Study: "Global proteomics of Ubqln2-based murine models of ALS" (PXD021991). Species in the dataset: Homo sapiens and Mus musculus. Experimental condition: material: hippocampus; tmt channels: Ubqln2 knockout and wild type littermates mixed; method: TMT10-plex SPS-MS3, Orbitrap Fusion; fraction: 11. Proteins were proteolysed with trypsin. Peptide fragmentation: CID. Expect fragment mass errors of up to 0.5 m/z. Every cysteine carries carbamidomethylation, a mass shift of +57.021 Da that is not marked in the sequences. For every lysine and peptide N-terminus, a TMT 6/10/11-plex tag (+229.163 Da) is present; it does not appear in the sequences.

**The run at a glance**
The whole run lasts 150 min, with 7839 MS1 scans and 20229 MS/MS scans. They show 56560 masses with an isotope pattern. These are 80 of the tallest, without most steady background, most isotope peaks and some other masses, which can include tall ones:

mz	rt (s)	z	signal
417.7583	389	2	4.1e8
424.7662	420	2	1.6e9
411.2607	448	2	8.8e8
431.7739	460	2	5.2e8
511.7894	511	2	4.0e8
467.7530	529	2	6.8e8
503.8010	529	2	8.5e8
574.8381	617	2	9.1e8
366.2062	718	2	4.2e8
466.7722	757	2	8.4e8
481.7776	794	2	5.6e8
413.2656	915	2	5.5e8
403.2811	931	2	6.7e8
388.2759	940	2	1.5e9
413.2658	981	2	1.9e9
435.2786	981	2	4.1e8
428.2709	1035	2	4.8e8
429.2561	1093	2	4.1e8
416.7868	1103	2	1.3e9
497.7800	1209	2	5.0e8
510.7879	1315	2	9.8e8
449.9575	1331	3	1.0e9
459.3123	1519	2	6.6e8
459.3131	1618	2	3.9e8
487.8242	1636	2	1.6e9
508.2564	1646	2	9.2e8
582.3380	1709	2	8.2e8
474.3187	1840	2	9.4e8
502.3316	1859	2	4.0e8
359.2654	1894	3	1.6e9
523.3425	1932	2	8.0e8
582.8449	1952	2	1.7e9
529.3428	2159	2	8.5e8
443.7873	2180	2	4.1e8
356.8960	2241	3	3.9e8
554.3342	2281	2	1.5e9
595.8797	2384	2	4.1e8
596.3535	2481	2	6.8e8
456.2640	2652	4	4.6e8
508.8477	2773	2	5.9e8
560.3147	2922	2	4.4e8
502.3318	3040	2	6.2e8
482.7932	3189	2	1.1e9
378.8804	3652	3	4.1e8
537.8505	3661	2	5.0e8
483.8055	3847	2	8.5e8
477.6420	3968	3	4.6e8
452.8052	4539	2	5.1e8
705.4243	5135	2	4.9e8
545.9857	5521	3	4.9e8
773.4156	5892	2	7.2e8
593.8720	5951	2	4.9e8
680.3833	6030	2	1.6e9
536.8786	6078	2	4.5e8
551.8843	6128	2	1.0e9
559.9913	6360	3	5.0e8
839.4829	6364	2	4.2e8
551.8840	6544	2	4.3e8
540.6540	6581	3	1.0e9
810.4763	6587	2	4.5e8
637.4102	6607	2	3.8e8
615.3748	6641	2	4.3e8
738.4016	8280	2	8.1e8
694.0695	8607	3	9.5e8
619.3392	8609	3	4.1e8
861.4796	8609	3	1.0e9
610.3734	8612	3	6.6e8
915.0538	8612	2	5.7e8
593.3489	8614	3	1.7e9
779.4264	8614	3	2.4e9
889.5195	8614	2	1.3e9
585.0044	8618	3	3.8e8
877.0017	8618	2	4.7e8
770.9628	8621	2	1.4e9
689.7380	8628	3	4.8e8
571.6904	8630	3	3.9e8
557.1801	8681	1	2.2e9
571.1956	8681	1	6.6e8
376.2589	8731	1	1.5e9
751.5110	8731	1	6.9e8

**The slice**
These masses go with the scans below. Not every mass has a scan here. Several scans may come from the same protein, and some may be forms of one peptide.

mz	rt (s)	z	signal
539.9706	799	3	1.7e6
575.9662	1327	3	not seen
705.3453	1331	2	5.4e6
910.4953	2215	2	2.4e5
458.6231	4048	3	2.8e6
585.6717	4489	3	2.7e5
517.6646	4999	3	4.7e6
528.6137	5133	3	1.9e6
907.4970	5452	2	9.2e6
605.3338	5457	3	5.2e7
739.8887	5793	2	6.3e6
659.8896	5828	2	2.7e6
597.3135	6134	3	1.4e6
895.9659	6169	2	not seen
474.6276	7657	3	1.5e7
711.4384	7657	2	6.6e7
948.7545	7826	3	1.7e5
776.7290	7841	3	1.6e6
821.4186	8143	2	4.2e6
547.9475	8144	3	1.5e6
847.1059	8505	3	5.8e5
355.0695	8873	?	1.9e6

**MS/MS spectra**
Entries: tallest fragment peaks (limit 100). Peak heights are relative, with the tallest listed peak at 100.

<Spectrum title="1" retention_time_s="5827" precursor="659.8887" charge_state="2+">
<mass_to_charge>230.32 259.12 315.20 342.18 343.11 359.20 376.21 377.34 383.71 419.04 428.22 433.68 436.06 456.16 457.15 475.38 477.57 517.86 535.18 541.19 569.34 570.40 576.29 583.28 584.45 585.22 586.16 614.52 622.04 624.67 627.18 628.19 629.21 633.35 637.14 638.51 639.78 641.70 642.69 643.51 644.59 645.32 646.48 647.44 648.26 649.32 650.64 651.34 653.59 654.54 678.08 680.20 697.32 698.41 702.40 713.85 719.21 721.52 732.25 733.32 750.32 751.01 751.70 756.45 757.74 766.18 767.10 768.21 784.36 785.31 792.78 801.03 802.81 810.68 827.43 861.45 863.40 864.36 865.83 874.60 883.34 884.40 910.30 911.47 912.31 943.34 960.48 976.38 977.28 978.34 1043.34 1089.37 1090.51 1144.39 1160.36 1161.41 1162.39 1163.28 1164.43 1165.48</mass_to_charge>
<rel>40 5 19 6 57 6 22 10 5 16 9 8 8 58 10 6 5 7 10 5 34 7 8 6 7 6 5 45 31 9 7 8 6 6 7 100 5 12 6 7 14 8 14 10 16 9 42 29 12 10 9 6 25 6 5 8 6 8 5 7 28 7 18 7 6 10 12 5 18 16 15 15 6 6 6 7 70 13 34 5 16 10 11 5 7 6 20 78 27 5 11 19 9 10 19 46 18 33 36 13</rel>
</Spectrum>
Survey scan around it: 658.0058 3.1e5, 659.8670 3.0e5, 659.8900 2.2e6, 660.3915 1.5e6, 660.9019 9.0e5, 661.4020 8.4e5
Proposed sequence: LILQSVCTR [very strong, 99%]
Source protein: Integrin beta-8 (Itgb8, Q0VBD0)
Matched peaks: 436.06 -> y3, 535.18 -> y4, 622.04 -> y5, 750.32 -> y6, 863.40 -> y7, 976.38 -> y8, 343.11 -> b1, 456.16 -> b2, 569.34 -> b3, 697.32 -> b4, 784.36 -> b5, 883.34 -> b6, 1043.34 -> b7, 1144.39 -> b8, 419.04 -> y3-NH3, 732.25 -> y6-H2O, 315.20 -> a1, 428.22 -> a2, 650.64 -> precursor-H2O^2, 457.15 -> b2 13C, 570.40 -> b3 13C, 698.41 -> b4 13C, 864.36 -> y7 13C, 884.40 -> b6 13C, 977.28 -> y8 13C

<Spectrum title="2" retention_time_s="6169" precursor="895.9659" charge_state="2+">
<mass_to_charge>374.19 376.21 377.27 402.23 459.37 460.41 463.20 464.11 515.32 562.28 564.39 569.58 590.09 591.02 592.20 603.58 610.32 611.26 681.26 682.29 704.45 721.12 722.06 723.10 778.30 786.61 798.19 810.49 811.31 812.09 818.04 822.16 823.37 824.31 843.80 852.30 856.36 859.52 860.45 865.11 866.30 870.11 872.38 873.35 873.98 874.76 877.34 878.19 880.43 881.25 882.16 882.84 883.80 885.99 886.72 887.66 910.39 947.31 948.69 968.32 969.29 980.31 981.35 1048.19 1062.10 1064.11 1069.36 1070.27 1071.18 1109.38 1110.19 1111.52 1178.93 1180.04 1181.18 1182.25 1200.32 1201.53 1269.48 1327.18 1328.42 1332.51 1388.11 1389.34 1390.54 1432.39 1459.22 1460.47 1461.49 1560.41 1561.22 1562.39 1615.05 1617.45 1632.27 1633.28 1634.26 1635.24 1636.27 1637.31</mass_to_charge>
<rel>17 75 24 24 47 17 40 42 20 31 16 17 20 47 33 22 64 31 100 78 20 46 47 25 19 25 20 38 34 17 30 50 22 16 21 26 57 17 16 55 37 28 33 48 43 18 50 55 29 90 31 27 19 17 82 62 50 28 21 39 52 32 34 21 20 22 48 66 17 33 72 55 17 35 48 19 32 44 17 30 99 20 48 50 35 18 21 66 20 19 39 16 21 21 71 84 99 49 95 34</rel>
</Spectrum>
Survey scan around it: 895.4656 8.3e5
Proposed sequence: TAGMMTSAEAFSK at M+1 [very strong, 99%]
Source protein: Syntaxin-binding protein 5-like (Stxbp5l, Q5DQR4)
Matched peaks: 376.21 -> y1, 463.20 -> y2, 610.32 -> y3, 681.26 -> y4, 810.49 -> y5, 881.25 -> y6, 968.32 -> y7, 1069.36 -> y8, 1200.32 -> y9, 402.23 -> b2, 590.09 -> b4, 721.12 -> b5, 822.16 -> b6, 980.31 -> b8, 1109.38 -> b9, 374.19 -> a2, 886.72 -> precursor-H2O^2, 377.27 -> y1 13C, 611.26 -> y3 13C, 882.16 -> y6 13C

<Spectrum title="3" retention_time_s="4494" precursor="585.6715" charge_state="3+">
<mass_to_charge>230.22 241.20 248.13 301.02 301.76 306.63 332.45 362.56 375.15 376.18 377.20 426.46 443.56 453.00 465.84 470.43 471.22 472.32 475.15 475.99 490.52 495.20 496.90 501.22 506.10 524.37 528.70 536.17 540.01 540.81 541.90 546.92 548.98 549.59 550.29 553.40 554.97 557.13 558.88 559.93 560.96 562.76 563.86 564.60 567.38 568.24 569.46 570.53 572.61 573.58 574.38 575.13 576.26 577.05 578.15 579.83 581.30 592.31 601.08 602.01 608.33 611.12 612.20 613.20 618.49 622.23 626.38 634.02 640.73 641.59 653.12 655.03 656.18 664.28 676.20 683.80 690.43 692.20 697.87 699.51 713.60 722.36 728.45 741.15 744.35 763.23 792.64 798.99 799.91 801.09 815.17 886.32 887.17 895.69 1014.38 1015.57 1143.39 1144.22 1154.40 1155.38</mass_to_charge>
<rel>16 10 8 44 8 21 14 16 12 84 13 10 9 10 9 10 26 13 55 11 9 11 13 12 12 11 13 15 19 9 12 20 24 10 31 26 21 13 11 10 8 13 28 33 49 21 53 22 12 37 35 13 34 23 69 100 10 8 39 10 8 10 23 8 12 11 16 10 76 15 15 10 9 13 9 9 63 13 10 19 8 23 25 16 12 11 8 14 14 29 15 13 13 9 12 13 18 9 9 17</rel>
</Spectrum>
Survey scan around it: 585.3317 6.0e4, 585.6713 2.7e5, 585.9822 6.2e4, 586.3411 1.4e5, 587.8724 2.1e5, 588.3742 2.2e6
Proposed sequence: QIICAAQEHVK [very strong, 99%]
Source protein: HEAT repeat-containing protein 5A (Heatr5a, Q5PRF0)
Matched peaks: 376.18 -> y1, 475.15 -> y2, 612.20 -> y3, 741.15 -> y4, 506.10 -> y7^2, 699.51 -> y10^2, 471.22 -> b2, 744.35 -> b4, 886.32 -> b6, 1014.38 -> b7, 1143.39 -> b8, 640.73 -> b9^2, 690.43 -> b10^2, 579.83 -> precursor-H2O^3, 377.20 -> y1 13C, 475.99 -> y2 13C, 613.20 -> y3 13C, 1144.22 -> b8 13C

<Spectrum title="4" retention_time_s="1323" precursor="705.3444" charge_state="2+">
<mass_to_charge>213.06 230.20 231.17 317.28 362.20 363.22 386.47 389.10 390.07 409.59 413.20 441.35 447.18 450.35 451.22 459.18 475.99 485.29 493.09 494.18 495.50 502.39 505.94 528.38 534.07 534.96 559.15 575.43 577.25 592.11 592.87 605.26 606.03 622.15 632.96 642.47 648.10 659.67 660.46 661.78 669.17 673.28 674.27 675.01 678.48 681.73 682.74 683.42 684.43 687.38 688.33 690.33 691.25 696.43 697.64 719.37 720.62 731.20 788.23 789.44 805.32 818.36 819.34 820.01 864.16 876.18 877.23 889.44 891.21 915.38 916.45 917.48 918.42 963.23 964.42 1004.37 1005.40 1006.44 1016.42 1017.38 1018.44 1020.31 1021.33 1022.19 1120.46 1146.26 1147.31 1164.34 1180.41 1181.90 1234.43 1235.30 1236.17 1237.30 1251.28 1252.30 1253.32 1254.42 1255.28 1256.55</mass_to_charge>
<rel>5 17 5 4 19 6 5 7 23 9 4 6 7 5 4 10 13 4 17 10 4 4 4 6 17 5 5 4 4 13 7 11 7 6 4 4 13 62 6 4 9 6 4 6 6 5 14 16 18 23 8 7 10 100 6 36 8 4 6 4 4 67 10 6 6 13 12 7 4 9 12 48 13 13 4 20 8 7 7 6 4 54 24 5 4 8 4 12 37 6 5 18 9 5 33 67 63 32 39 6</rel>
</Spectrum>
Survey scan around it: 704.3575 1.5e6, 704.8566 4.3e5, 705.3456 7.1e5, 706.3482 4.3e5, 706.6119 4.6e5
Proposed sequence: CGSANVVSCAR [very strong, 99%]
Source protein: Integrin beta-8 (Itgb8, Q0VBD0)
Matched peaks: 493.09 -> y4, 592.11 -> y5, 691.25 -> y6, 805.32 -> y7, 876.18 -> y8, 963.23 -> y9, 1020.31 -> y10, 390.07 -> b1, 447.18 -> b2, 534.07 -> b3, 605.26 -> b4, 719.37 -> b5, 818.36 -> b6, 917.48 -> b7, 1004.37 -> b8, 1164.34 -> b9, 1235.30 -> b10, 389.10 -> y3-NH3, 475.99 -> y4-NH3, 673.28 -> y6-H2O, 788.23 -> y7-NH3, 1146.26 -> b9-H2O, 362.20 -> a1, 577.25 -> a4, 696.43 -> precursor-H2O^2, 534.96 -> b3 13C, 819.34 -> b6 13C, 918.42 -> b7 13C, 964.42 -> y9 13C, 1005.40 -> b8 13C, 1021.33 -> y10 13C, 1236.17 -> b10 13C

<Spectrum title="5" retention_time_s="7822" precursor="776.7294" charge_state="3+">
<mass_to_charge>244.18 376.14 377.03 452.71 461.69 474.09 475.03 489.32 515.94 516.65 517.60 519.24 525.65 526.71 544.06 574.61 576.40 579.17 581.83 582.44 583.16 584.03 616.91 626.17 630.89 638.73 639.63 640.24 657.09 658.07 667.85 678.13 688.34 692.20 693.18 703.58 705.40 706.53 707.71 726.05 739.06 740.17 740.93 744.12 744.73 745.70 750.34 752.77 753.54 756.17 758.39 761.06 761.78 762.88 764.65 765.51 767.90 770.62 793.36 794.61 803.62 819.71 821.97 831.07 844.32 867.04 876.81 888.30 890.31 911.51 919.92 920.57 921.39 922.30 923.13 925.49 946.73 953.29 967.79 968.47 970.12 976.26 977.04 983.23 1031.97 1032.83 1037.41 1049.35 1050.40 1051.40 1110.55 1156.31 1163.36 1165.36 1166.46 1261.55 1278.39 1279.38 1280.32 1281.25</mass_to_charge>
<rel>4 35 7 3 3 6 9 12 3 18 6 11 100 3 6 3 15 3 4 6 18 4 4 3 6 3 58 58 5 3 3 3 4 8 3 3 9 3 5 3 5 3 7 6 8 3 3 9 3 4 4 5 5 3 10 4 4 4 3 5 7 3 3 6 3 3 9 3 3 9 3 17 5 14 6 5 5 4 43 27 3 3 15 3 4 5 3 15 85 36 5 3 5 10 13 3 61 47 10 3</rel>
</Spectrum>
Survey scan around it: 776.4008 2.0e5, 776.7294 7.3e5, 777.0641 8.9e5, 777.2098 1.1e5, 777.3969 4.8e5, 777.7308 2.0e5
Proposed sequence: YADLTEDQ(+0.98)LPSCESLK [weak, 40%]; or other [weak, 60%]
Source protein: Phosphoglycerate mutase 1 (Pgam1, Q9DBJ1), if the peptide is right
Matched peaks: 376.14 -> y1, 489.32 -> y2, 576.40 -> y3, 705.40 -> y4, 1049.35 -> y7, 525.65 -> y7^2, 581.83 -> y8^2, 968.47 -> y15^2, 579.17 -> b3, 692.20 -> b4, 793.36 -> b5, 922.30 -> b6, 1037.41 -> b7, 519.24 -> b7^2, 1166.46 -> b8, 640.24 -> b9^2, 876.81 -> b13^2, 920.57 -> b14^2, 977.04 -> b15^2, 911.51 -> b14-H2O^2, 377.03 -> y1 13C, 693.18 -> b4 13C, 706.53 -> y4 13C, 923.13 -> b6 13C

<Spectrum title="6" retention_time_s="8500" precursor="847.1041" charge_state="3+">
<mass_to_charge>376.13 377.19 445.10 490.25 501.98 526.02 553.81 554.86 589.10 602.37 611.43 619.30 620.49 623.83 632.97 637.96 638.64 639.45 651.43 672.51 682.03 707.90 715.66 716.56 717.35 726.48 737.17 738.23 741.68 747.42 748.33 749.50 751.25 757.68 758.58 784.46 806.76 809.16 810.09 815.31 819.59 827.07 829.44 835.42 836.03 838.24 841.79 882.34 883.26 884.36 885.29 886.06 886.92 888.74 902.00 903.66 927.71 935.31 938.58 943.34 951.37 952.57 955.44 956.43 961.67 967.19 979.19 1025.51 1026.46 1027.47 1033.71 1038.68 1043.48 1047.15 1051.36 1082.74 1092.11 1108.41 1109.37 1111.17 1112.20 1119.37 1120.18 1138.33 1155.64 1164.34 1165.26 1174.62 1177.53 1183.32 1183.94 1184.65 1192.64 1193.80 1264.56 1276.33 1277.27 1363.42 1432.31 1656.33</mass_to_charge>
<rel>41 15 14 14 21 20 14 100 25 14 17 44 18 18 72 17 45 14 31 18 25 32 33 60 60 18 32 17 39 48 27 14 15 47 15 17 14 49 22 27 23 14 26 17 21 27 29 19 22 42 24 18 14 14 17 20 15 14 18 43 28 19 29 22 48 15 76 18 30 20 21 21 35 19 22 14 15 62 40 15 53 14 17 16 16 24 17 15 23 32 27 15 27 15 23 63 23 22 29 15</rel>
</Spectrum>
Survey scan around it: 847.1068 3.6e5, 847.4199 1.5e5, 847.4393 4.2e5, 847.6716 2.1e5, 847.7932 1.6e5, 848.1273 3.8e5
Proposed sequence: ACFELTSVTQFAAHQENK [very strong, 99%]
Source protein: DCC-interacting protein 13-beta (Appl2, Q8K3G9)
Matched peaks: 376.13 -> y1, 490.25 -> y2, 619.30 -> y3, 747.42 -> y4, 884.36 -> y5, 955.44 -> y6, 1026.46 -> y7, 651.43 -> y9^2, 751.25 -> y11^2, 902.00 -> y14^2, 1120.18 -> y17^2, 737.17 -> b4, 951.37 -> b6, 757.68 -> b11^2, 1025.51 -> b16^2, 1082.74 -> b17^2, 377.19 -> y1 13C, 620.49 -> y3 13C, 738.23 -> b4 13C, 748.33 -> y4 13C, 885.29 -> y5 13C, 952.57 -> b6 13C, 956.43 -> y6 13C, 1027.47 -> y7 13C

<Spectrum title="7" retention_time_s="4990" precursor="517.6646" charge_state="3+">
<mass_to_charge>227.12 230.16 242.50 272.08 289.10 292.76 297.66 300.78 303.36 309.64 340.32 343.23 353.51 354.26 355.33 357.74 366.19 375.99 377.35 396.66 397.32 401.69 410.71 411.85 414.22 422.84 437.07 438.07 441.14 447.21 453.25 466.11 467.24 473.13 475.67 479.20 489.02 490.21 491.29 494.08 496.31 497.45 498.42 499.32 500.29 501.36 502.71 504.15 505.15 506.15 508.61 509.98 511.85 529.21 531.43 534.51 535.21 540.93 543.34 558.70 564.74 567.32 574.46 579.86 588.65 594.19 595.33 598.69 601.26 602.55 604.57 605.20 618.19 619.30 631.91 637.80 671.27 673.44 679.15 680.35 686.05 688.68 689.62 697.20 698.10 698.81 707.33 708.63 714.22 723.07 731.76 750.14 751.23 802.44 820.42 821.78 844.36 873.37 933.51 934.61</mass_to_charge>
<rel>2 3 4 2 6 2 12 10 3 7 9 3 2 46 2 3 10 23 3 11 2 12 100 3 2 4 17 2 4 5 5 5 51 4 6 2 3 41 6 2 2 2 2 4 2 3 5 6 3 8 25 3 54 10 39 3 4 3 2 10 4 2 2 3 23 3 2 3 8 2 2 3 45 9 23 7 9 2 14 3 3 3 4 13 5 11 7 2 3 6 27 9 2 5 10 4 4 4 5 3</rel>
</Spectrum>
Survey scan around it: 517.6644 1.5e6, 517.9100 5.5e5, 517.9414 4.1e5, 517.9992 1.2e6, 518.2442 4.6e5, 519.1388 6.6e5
Proposed sequence: VHQLLLQNK [very strong, 99%]
Source protein: Carboxyl-terminal PDZ ligand of neuronal nitric oxide synthase protein (Nos1ap, Q9D3A8)
Matched peaks: 375.99 -> y1, 490.21 -> y2, 618.19 -> y3, 366.19 -> y4^2, 844.36 -> y5, 466.11 -> b2, 594.19 -> b3, 297.66 -> b3^2, 707.33 -> b4, 354.26 -> b4^2, 820.42 -> b5, 410.71 -> b5^2, 933.51 -> b6, 467.24 -> b6^2, 531.43 -> b7^2, 588.65 -> b8^2, 601.26 -> y3-NH3, 401.69 -> b5-H2O^2, 511.85 -> precursor-H2O^3, 491.29 -> y2 13C, 595.33 -> b3 13C, 619.30 -> y3 13C, 934.61 -> b6 13C

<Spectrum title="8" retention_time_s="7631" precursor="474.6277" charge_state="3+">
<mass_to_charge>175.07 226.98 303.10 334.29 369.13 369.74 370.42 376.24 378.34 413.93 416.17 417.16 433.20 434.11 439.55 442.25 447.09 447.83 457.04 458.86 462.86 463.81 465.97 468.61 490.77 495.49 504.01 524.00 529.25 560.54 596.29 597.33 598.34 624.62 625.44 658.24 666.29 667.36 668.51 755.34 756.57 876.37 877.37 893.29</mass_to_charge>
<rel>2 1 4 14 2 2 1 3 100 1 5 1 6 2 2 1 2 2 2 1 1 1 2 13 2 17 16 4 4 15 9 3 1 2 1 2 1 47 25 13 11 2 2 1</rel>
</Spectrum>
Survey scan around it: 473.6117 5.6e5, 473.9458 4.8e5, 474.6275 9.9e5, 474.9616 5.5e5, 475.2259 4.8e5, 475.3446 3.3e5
Proposed sequence: IVPGAPELLQR [very strong, 99%]
Source protein: Chronophin (Pdxp, P60487)
Matched peaks: 303.10 -> y2, 416.17 -> y3, 529.25 -> y4, 658.24 -> y5, 755.34 -> y6, 378.34 -> y6^2, 596.29 -> b4, 667.36 -> b5, 334.29 -> b5^2, 447.09 -> b7^2, 504.01 -> b8^2, 560.54 -> b9^2, 369.13 -> y6-H2O^2, 433.20 -> y8-H2O^2, 468.61 -> precursor-H2O^3, 417.16 -> y3 13C, 597.33 -> b4 13C, 668.51 -> b5 13C

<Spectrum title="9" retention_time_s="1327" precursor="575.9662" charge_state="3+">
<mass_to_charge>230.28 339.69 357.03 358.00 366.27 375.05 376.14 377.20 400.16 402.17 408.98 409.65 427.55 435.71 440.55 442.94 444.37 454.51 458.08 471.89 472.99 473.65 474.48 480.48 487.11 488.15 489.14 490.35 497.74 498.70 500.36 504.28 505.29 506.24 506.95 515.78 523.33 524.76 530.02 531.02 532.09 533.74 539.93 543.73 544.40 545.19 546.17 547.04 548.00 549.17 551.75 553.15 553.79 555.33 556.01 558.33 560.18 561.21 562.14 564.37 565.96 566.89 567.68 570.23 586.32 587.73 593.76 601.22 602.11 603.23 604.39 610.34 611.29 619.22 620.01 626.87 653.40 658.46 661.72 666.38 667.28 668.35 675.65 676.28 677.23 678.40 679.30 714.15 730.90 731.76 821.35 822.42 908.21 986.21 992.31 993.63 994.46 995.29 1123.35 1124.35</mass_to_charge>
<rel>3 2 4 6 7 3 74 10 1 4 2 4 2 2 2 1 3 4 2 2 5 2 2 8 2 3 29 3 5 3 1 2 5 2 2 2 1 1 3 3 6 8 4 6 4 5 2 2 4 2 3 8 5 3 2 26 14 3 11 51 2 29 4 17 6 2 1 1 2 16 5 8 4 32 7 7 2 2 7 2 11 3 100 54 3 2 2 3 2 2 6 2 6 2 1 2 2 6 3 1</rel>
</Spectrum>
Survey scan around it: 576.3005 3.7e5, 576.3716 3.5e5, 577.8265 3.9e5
Proposed sequence: QESSCSSQNIK [very strong, 99%]
Source protein: DCC-interacting protein 13-beta (Appl2, Q8K3G9)
Matched peaks: 376.14 -> y1, 489.14 -> y2, 603.23 -> y3, 409.65 -> y5^2, 358.00 -> b1, 821.35 -> b5, 908.21 -> b6, 454.51 -> b6^2, 995.29 -> b7, 1123.35 -> b8, 562.14 -> b8^2, 619.22 -> b9^2, 675.65 -> b10^2, 610.34 -> b9-H2O^2, 667.28 -> b10-NH3^2 or b10-H2O^2, 570.23 -> precursor-H2O^3, 377.20 -> y1 13C, 604.39 -> y3 13C, 822.42 -> b5 13C, 1124.35 -> b8 13C

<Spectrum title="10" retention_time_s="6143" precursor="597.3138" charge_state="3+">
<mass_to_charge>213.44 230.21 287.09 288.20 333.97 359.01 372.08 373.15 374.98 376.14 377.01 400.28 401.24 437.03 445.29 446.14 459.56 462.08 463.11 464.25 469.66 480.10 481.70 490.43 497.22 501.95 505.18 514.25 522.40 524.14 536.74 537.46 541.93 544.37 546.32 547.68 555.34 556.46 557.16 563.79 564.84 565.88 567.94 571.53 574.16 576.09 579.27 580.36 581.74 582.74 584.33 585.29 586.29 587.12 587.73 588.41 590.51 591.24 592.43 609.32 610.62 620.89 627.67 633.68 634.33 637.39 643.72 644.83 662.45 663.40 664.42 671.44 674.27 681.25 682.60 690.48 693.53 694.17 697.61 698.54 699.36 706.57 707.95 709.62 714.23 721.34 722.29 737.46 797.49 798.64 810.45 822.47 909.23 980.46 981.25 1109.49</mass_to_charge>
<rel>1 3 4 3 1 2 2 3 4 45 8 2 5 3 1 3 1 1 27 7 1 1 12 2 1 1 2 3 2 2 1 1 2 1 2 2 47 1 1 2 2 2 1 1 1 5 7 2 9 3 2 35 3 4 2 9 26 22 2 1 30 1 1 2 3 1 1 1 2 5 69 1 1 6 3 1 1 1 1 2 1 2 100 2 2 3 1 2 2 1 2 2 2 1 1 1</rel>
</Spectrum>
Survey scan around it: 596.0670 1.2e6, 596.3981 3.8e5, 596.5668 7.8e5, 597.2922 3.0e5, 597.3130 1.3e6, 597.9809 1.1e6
Proposed sequence: TAGMMTSAEAFSK [very strong, 99%]
Source protein: Syntaxin-binding protein 5-like (Stxbp5l, Q5DQR4)
Matched peaks: 376.14 -> y1, 463.11 -> y2, 610.62 -> y3, 681.25 -> y4, 721.34 -> b5, 822.47 -> b6, 555.34 -> b9^2, 664.42 -> b11^2, 707.95 -> b12^2, 663.40 -> y4-H2O, 481.70 -> b8-H2O^2, 546.32 -> b9-H2O^2, 581.74 -> b10-H2O^2, 590.51 -> b10^2 or b4, 377.01 -> y1 13C, 464.25 -> y2 13C, 722.29 -> b5 13C

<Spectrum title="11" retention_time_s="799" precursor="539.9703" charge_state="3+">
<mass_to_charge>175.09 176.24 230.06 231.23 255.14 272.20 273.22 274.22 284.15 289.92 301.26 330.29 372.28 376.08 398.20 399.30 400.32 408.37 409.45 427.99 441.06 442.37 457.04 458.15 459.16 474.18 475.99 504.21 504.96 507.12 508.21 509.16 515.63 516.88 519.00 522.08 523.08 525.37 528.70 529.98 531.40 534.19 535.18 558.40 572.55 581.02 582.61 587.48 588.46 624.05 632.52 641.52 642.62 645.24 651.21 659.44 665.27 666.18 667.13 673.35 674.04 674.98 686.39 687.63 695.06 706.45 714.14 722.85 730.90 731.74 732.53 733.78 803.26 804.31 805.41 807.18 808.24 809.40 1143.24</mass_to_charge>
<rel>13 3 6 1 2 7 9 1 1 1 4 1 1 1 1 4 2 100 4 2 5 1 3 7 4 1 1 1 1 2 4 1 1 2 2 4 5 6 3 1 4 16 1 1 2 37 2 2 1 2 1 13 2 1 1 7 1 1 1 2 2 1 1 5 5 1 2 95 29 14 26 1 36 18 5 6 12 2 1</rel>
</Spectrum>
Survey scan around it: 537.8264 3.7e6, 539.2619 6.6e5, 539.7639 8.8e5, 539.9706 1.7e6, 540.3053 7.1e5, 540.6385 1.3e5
Proposed sequence: AASQTDKPADR [very strong, 98%]
Source protein: Ena/VASP-like protein (Evl, P70429)
Matched peaks: 175.09 -> y1, 458.15 -> y4, 408.37 -> y5^2, 624.05 -> y9^2, 659.44 -> y10^2, 301.26 -> b1, 803.26 -> b6, 581.02 -> b7^2, 722.85 -> b10^2, 272.20 -> y2-H2O, 399.30 -> y5-H2O^2, 273.22 -> a1, 534.19 -> precursor-H2O^3, 804.31 -> b6 13C

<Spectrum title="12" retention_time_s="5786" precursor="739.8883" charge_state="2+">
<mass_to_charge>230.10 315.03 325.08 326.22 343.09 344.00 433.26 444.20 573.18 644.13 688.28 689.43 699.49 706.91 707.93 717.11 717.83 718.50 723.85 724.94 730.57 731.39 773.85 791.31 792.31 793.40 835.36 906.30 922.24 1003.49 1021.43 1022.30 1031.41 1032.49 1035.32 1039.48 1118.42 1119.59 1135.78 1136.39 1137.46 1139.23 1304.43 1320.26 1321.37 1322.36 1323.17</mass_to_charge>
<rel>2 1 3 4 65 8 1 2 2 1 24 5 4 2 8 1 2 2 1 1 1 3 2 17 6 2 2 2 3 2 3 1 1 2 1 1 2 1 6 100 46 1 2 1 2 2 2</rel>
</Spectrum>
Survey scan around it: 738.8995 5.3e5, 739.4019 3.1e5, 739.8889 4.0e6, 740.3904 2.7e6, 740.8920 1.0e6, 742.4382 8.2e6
Proposed sequence: ITEDFSVDPAR [very strong, 99%]
Source protein: Chronophin (Pdxp, P60487)
Matched peaks: 791.31 -> y7, 906.30 -> y8, 1136.39 -> y10, 573.18 -> b3, 688.28 -> b4, 835.36 -> b5, 922.24 -> b6, 1021.43 -> b7, 325.08 -> y3-H2O, 1003.49 -> b7-H2O, 343.09 -> y3 or b1, 689.43 -> b4 13C, 792.31 -> y7 13C, 1022.30 -> b7 13C, 1137.46 -> y10 13C

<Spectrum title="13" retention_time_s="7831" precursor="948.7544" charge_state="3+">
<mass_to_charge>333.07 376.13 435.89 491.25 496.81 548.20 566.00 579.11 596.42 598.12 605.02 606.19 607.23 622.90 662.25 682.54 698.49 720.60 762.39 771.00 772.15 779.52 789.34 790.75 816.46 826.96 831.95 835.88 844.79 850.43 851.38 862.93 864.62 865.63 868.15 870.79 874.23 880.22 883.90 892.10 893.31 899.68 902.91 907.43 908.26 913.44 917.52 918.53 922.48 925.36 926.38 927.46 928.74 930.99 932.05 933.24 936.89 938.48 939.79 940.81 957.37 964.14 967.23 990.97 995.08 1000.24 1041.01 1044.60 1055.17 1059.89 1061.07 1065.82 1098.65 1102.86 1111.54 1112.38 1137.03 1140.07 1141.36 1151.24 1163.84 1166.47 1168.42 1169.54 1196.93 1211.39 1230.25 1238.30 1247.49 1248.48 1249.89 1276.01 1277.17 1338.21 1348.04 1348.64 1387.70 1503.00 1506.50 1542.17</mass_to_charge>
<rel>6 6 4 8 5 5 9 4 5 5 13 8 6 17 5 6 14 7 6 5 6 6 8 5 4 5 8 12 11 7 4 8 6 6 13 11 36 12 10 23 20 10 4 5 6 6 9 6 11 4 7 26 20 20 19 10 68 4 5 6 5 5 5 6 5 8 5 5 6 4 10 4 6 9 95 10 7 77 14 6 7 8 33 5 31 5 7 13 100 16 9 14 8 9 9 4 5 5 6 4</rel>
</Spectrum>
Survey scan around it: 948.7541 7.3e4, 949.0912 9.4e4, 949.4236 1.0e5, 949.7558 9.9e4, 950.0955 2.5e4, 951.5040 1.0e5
Proposed sequence: ESESCDCLQGFQLTHSLGGGTGSGM [very strong, 99%]
Source protein: Tubulin beta-2A chain (Tubb2a, Q7TMM9) (or a close relative)
Matched peaks: 566.00 -> y7, 874.23 -> y18^2, 662.25 -> b4, 698.49 -> b10^2, 835.88 -> b12^2, 1055.17 -> b16^2, 1111.54 -> b17^2, 1140.07 -> b18^2, 1168.42 -> b19^2, 1196.93 -> b20^2, 1247.49 -> b21^2, 1276.01 -> b22^2, 1348.04 -> b24^2, 491.25 -> y6-H2O, 548.20 -> y7-H2O

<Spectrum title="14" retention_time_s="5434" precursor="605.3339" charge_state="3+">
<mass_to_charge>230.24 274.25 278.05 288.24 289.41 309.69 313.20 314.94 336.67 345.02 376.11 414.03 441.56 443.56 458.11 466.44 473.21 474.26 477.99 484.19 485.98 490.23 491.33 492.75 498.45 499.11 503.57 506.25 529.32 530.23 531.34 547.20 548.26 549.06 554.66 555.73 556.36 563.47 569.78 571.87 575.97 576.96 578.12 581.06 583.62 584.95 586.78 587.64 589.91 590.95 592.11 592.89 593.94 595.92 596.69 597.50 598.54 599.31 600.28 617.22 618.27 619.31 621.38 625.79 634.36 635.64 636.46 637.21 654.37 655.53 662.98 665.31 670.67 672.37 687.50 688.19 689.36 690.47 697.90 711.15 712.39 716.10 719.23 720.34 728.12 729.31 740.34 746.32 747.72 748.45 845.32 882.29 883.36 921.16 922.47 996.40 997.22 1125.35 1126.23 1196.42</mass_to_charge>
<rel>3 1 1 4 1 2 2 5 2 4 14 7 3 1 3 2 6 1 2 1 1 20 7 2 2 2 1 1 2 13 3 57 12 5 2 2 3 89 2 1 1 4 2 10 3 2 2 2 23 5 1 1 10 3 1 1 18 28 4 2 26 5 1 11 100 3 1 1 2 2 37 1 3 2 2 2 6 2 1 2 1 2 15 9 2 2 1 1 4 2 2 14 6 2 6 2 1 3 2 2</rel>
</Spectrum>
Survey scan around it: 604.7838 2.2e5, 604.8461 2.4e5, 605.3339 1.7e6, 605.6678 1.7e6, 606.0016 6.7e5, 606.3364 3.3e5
Proposed sequence: INVYYNEAAGNK [very strong, 99%]
Source protein: Tubulin beta-2A chain (Tubb2a, Q7TMM9)
Matched peaks: 376.11 -> y1, 490.23 -> y2, 547.20 -> y3, 618.27 -> y4, 689.36 -> y5, 556.36 -> b3, 719.23 -> b4, 882.29 -> b5, 1125.35 -> b7, 563.47 -> b7^2, 634.36 -> b9^2, 662.98 -> b10^2, 473.21 -> y2-NH3, 530.23 -> y3-NH3, 589.91 -> b8-H2O^2, 625.79 -> b9-H2O^2 or b9-NH3^2, 474.26 -> y2-NH3 13C, 491.33 -> y2 13C, 531.34 -> y3-NH3 13C, 619.31 -> y4 13C, 690.47 -> y5 13C, 720.34 -> b4 13C, 883.36 -> b5 13C, 1126.23 -> b7 13C

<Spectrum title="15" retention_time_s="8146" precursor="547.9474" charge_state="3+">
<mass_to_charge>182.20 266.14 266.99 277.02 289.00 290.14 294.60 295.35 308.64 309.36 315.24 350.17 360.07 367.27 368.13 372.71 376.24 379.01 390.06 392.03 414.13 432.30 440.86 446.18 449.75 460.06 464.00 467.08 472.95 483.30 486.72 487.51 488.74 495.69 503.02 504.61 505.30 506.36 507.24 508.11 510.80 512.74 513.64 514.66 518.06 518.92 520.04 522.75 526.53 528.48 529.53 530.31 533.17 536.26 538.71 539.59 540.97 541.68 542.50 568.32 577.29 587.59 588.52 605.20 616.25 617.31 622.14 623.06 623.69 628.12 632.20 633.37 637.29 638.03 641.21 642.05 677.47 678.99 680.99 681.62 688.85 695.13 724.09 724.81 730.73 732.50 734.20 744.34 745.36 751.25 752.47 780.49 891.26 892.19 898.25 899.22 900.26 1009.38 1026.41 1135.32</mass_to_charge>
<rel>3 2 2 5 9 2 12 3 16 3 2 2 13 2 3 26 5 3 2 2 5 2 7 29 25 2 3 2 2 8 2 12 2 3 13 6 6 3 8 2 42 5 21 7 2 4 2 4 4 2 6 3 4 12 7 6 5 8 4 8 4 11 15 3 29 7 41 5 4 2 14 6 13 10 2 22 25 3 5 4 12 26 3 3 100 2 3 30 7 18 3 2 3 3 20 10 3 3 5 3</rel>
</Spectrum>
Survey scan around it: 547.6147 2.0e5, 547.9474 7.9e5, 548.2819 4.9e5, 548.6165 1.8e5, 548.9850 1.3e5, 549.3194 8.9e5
Proposed sequence: CLIQFEDFANR [very strong, 99%]
Source protein: NADP-dependent malic enzyme (Me1, P06801)
Matched peaks: 289.00 -> y2, 360.07 -> y3, 507.24 -> y4, 622.14 -> y5, 751.25 -> y6, 376.24 -> y6^2, 898.25 -> y7, 449.75 -> y7^2, 1026.41 -> y8, 513.64 -> y8^2, 390.06 -> b1, 503.02 -> b2, 616.25 -> b3, 308.64 -> b3^2, 744.34 -> b4, 372.71 -> b4^2, 446.18 -> b5^2, 510.80 -> b6^2, 568.32 -> b7^2, 642.05 -> b8^2, 677.47 -> b9^2, 508.11 -> y4 13C, 617.31 -> b3 13C, 623.06 -> y5 13C, 745.36 -> b4 13C, 899.22 -> y7 13C

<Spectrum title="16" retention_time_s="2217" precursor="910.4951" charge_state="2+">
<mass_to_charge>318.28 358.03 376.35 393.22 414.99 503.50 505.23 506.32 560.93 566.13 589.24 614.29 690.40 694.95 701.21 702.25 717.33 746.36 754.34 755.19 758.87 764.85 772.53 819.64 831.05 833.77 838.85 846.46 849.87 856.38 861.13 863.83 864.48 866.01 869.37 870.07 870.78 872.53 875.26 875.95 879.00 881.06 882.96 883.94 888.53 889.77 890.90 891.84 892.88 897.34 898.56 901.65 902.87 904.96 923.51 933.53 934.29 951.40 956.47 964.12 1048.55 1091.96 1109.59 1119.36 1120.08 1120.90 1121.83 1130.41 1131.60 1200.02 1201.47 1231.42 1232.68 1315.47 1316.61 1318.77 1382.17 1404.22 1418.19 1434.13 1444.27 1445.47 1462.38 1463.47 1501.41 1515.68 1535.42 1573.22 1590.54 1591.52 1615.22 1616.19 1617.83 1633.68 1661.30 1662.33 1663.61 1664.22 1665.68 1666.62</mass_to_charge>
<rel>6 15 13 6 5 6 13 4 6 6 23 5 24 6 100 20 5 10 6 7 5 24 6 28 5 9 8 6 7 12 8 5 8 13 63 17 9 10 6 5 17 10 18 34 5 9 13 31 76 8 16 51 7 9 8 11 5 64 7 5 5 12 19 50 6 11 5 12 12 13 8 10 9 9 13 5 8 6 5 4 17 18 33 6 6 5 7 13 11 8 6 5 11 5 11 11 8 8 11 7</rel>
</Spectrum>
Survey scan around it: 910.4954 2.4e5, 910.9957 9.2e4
Proposed sequence: QGSSTSSSPAPVEK [very strong, 99%]
Source protein: Protein MON2 homolog (Mon2, Q80TL7)
Matched peaks: 376.35 -> y1, 505.23 -> y2, 701.21 -> y4, 869.37 -> y6, 956.47 -> y7, 1130.41 -> y9, 1231.42 -> y10, 1462.38 -> y13, 358.03 -> b1, 414.99 -> b2, 589.24 -> b4, 690.40 -> b5, 951.40 -> b8, 1119.36 -> b10, 1315.47 -> b12, 754.34 -> y5-H2O, 755.19 -> y5-NH3, 901.65 -> precursor-H2O^2, 506.32 -> y2 13C, 702.25 -> y4 13C, 1463.47 -> y13 13C

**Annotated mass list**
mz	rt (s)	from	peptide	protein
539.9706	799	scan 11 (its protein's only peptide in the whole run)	AASQTDKPADR	Evl (rests on one peptide)
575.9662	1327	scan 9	QESSCSSQNIK	Appl2
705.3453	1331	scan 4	CGSANVVSCAR	Itgb8
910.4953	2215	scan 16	QGSSTSSSPAPVEK	Mon2
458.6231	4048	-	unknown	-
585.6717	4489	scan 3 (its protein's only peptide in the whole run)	QIICAAQEHVK	Heatr5a (rests on one peptide)
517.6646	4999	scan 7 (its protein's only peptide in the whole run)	VHQLLLQNK	Nos1ap (rests on one peptide)
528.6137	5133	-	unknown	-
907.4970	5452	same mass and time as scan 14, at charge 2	INVYYNEAAGNK	Tubb2a
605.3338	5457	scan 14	INVYYNEAAGNK	Tubb2a
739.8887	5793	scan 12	ITEDFSVDPAR	Pdxp
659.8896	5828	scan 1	LILQSVCTR	Itgb8
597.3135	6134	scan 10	TAGMMTSAEAFSK	Stxbp5l
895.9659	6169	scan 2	TAGMMTSAEAFSK at M+1	Stxbp5l
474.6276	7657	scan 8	IVPGAPELLQR	Pdxp
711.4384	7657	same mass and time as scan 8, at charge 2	IVPGAPELLQR	Pdxp
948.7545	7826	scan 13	ESESCDCLQGFQLTHSLGGGTGSGM	Tubb2a (or a close relative)
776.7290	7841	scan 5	YADLTEDQ(+0.98)LPSCESLK (only a guess)	Pgam1, if the peptide is right
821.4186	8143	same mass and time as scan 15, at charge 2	CLIQFEDFANR	Me1
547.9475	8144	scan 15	CLIQFEDFANR	Me1
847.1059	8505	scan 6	ACFELTSVTQFAAHQENK	Appl2
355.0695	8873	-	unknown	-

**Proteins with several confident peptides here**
- Scans 1 and 4: 2 peptides of Integrin beta-8 (Itgb8, Q0VBD0). These scans cover residues 47-57 and 730-738 of its 767 residues.
- Scans 6 and 9: 2 peptides of DCC-interacting protein 13-beta (Appl2, Q8K3G9). These scans cover residues 408-418 and 554-571 of its 662 residues.
- Scans 8 and 12: 2 peptides of Chronophin (Pdxp, P60487). These scans cover residues 36-46 and 218-228 of its 292 residues.
- Scans 13 and 14: 2 peptides of Tubulin beta-2A chain (Tubb2a, Q7TMM9). These scans cover residues 47-58 and 123-147 of its 445 residues. 1 of the peptides could also come from a close relative.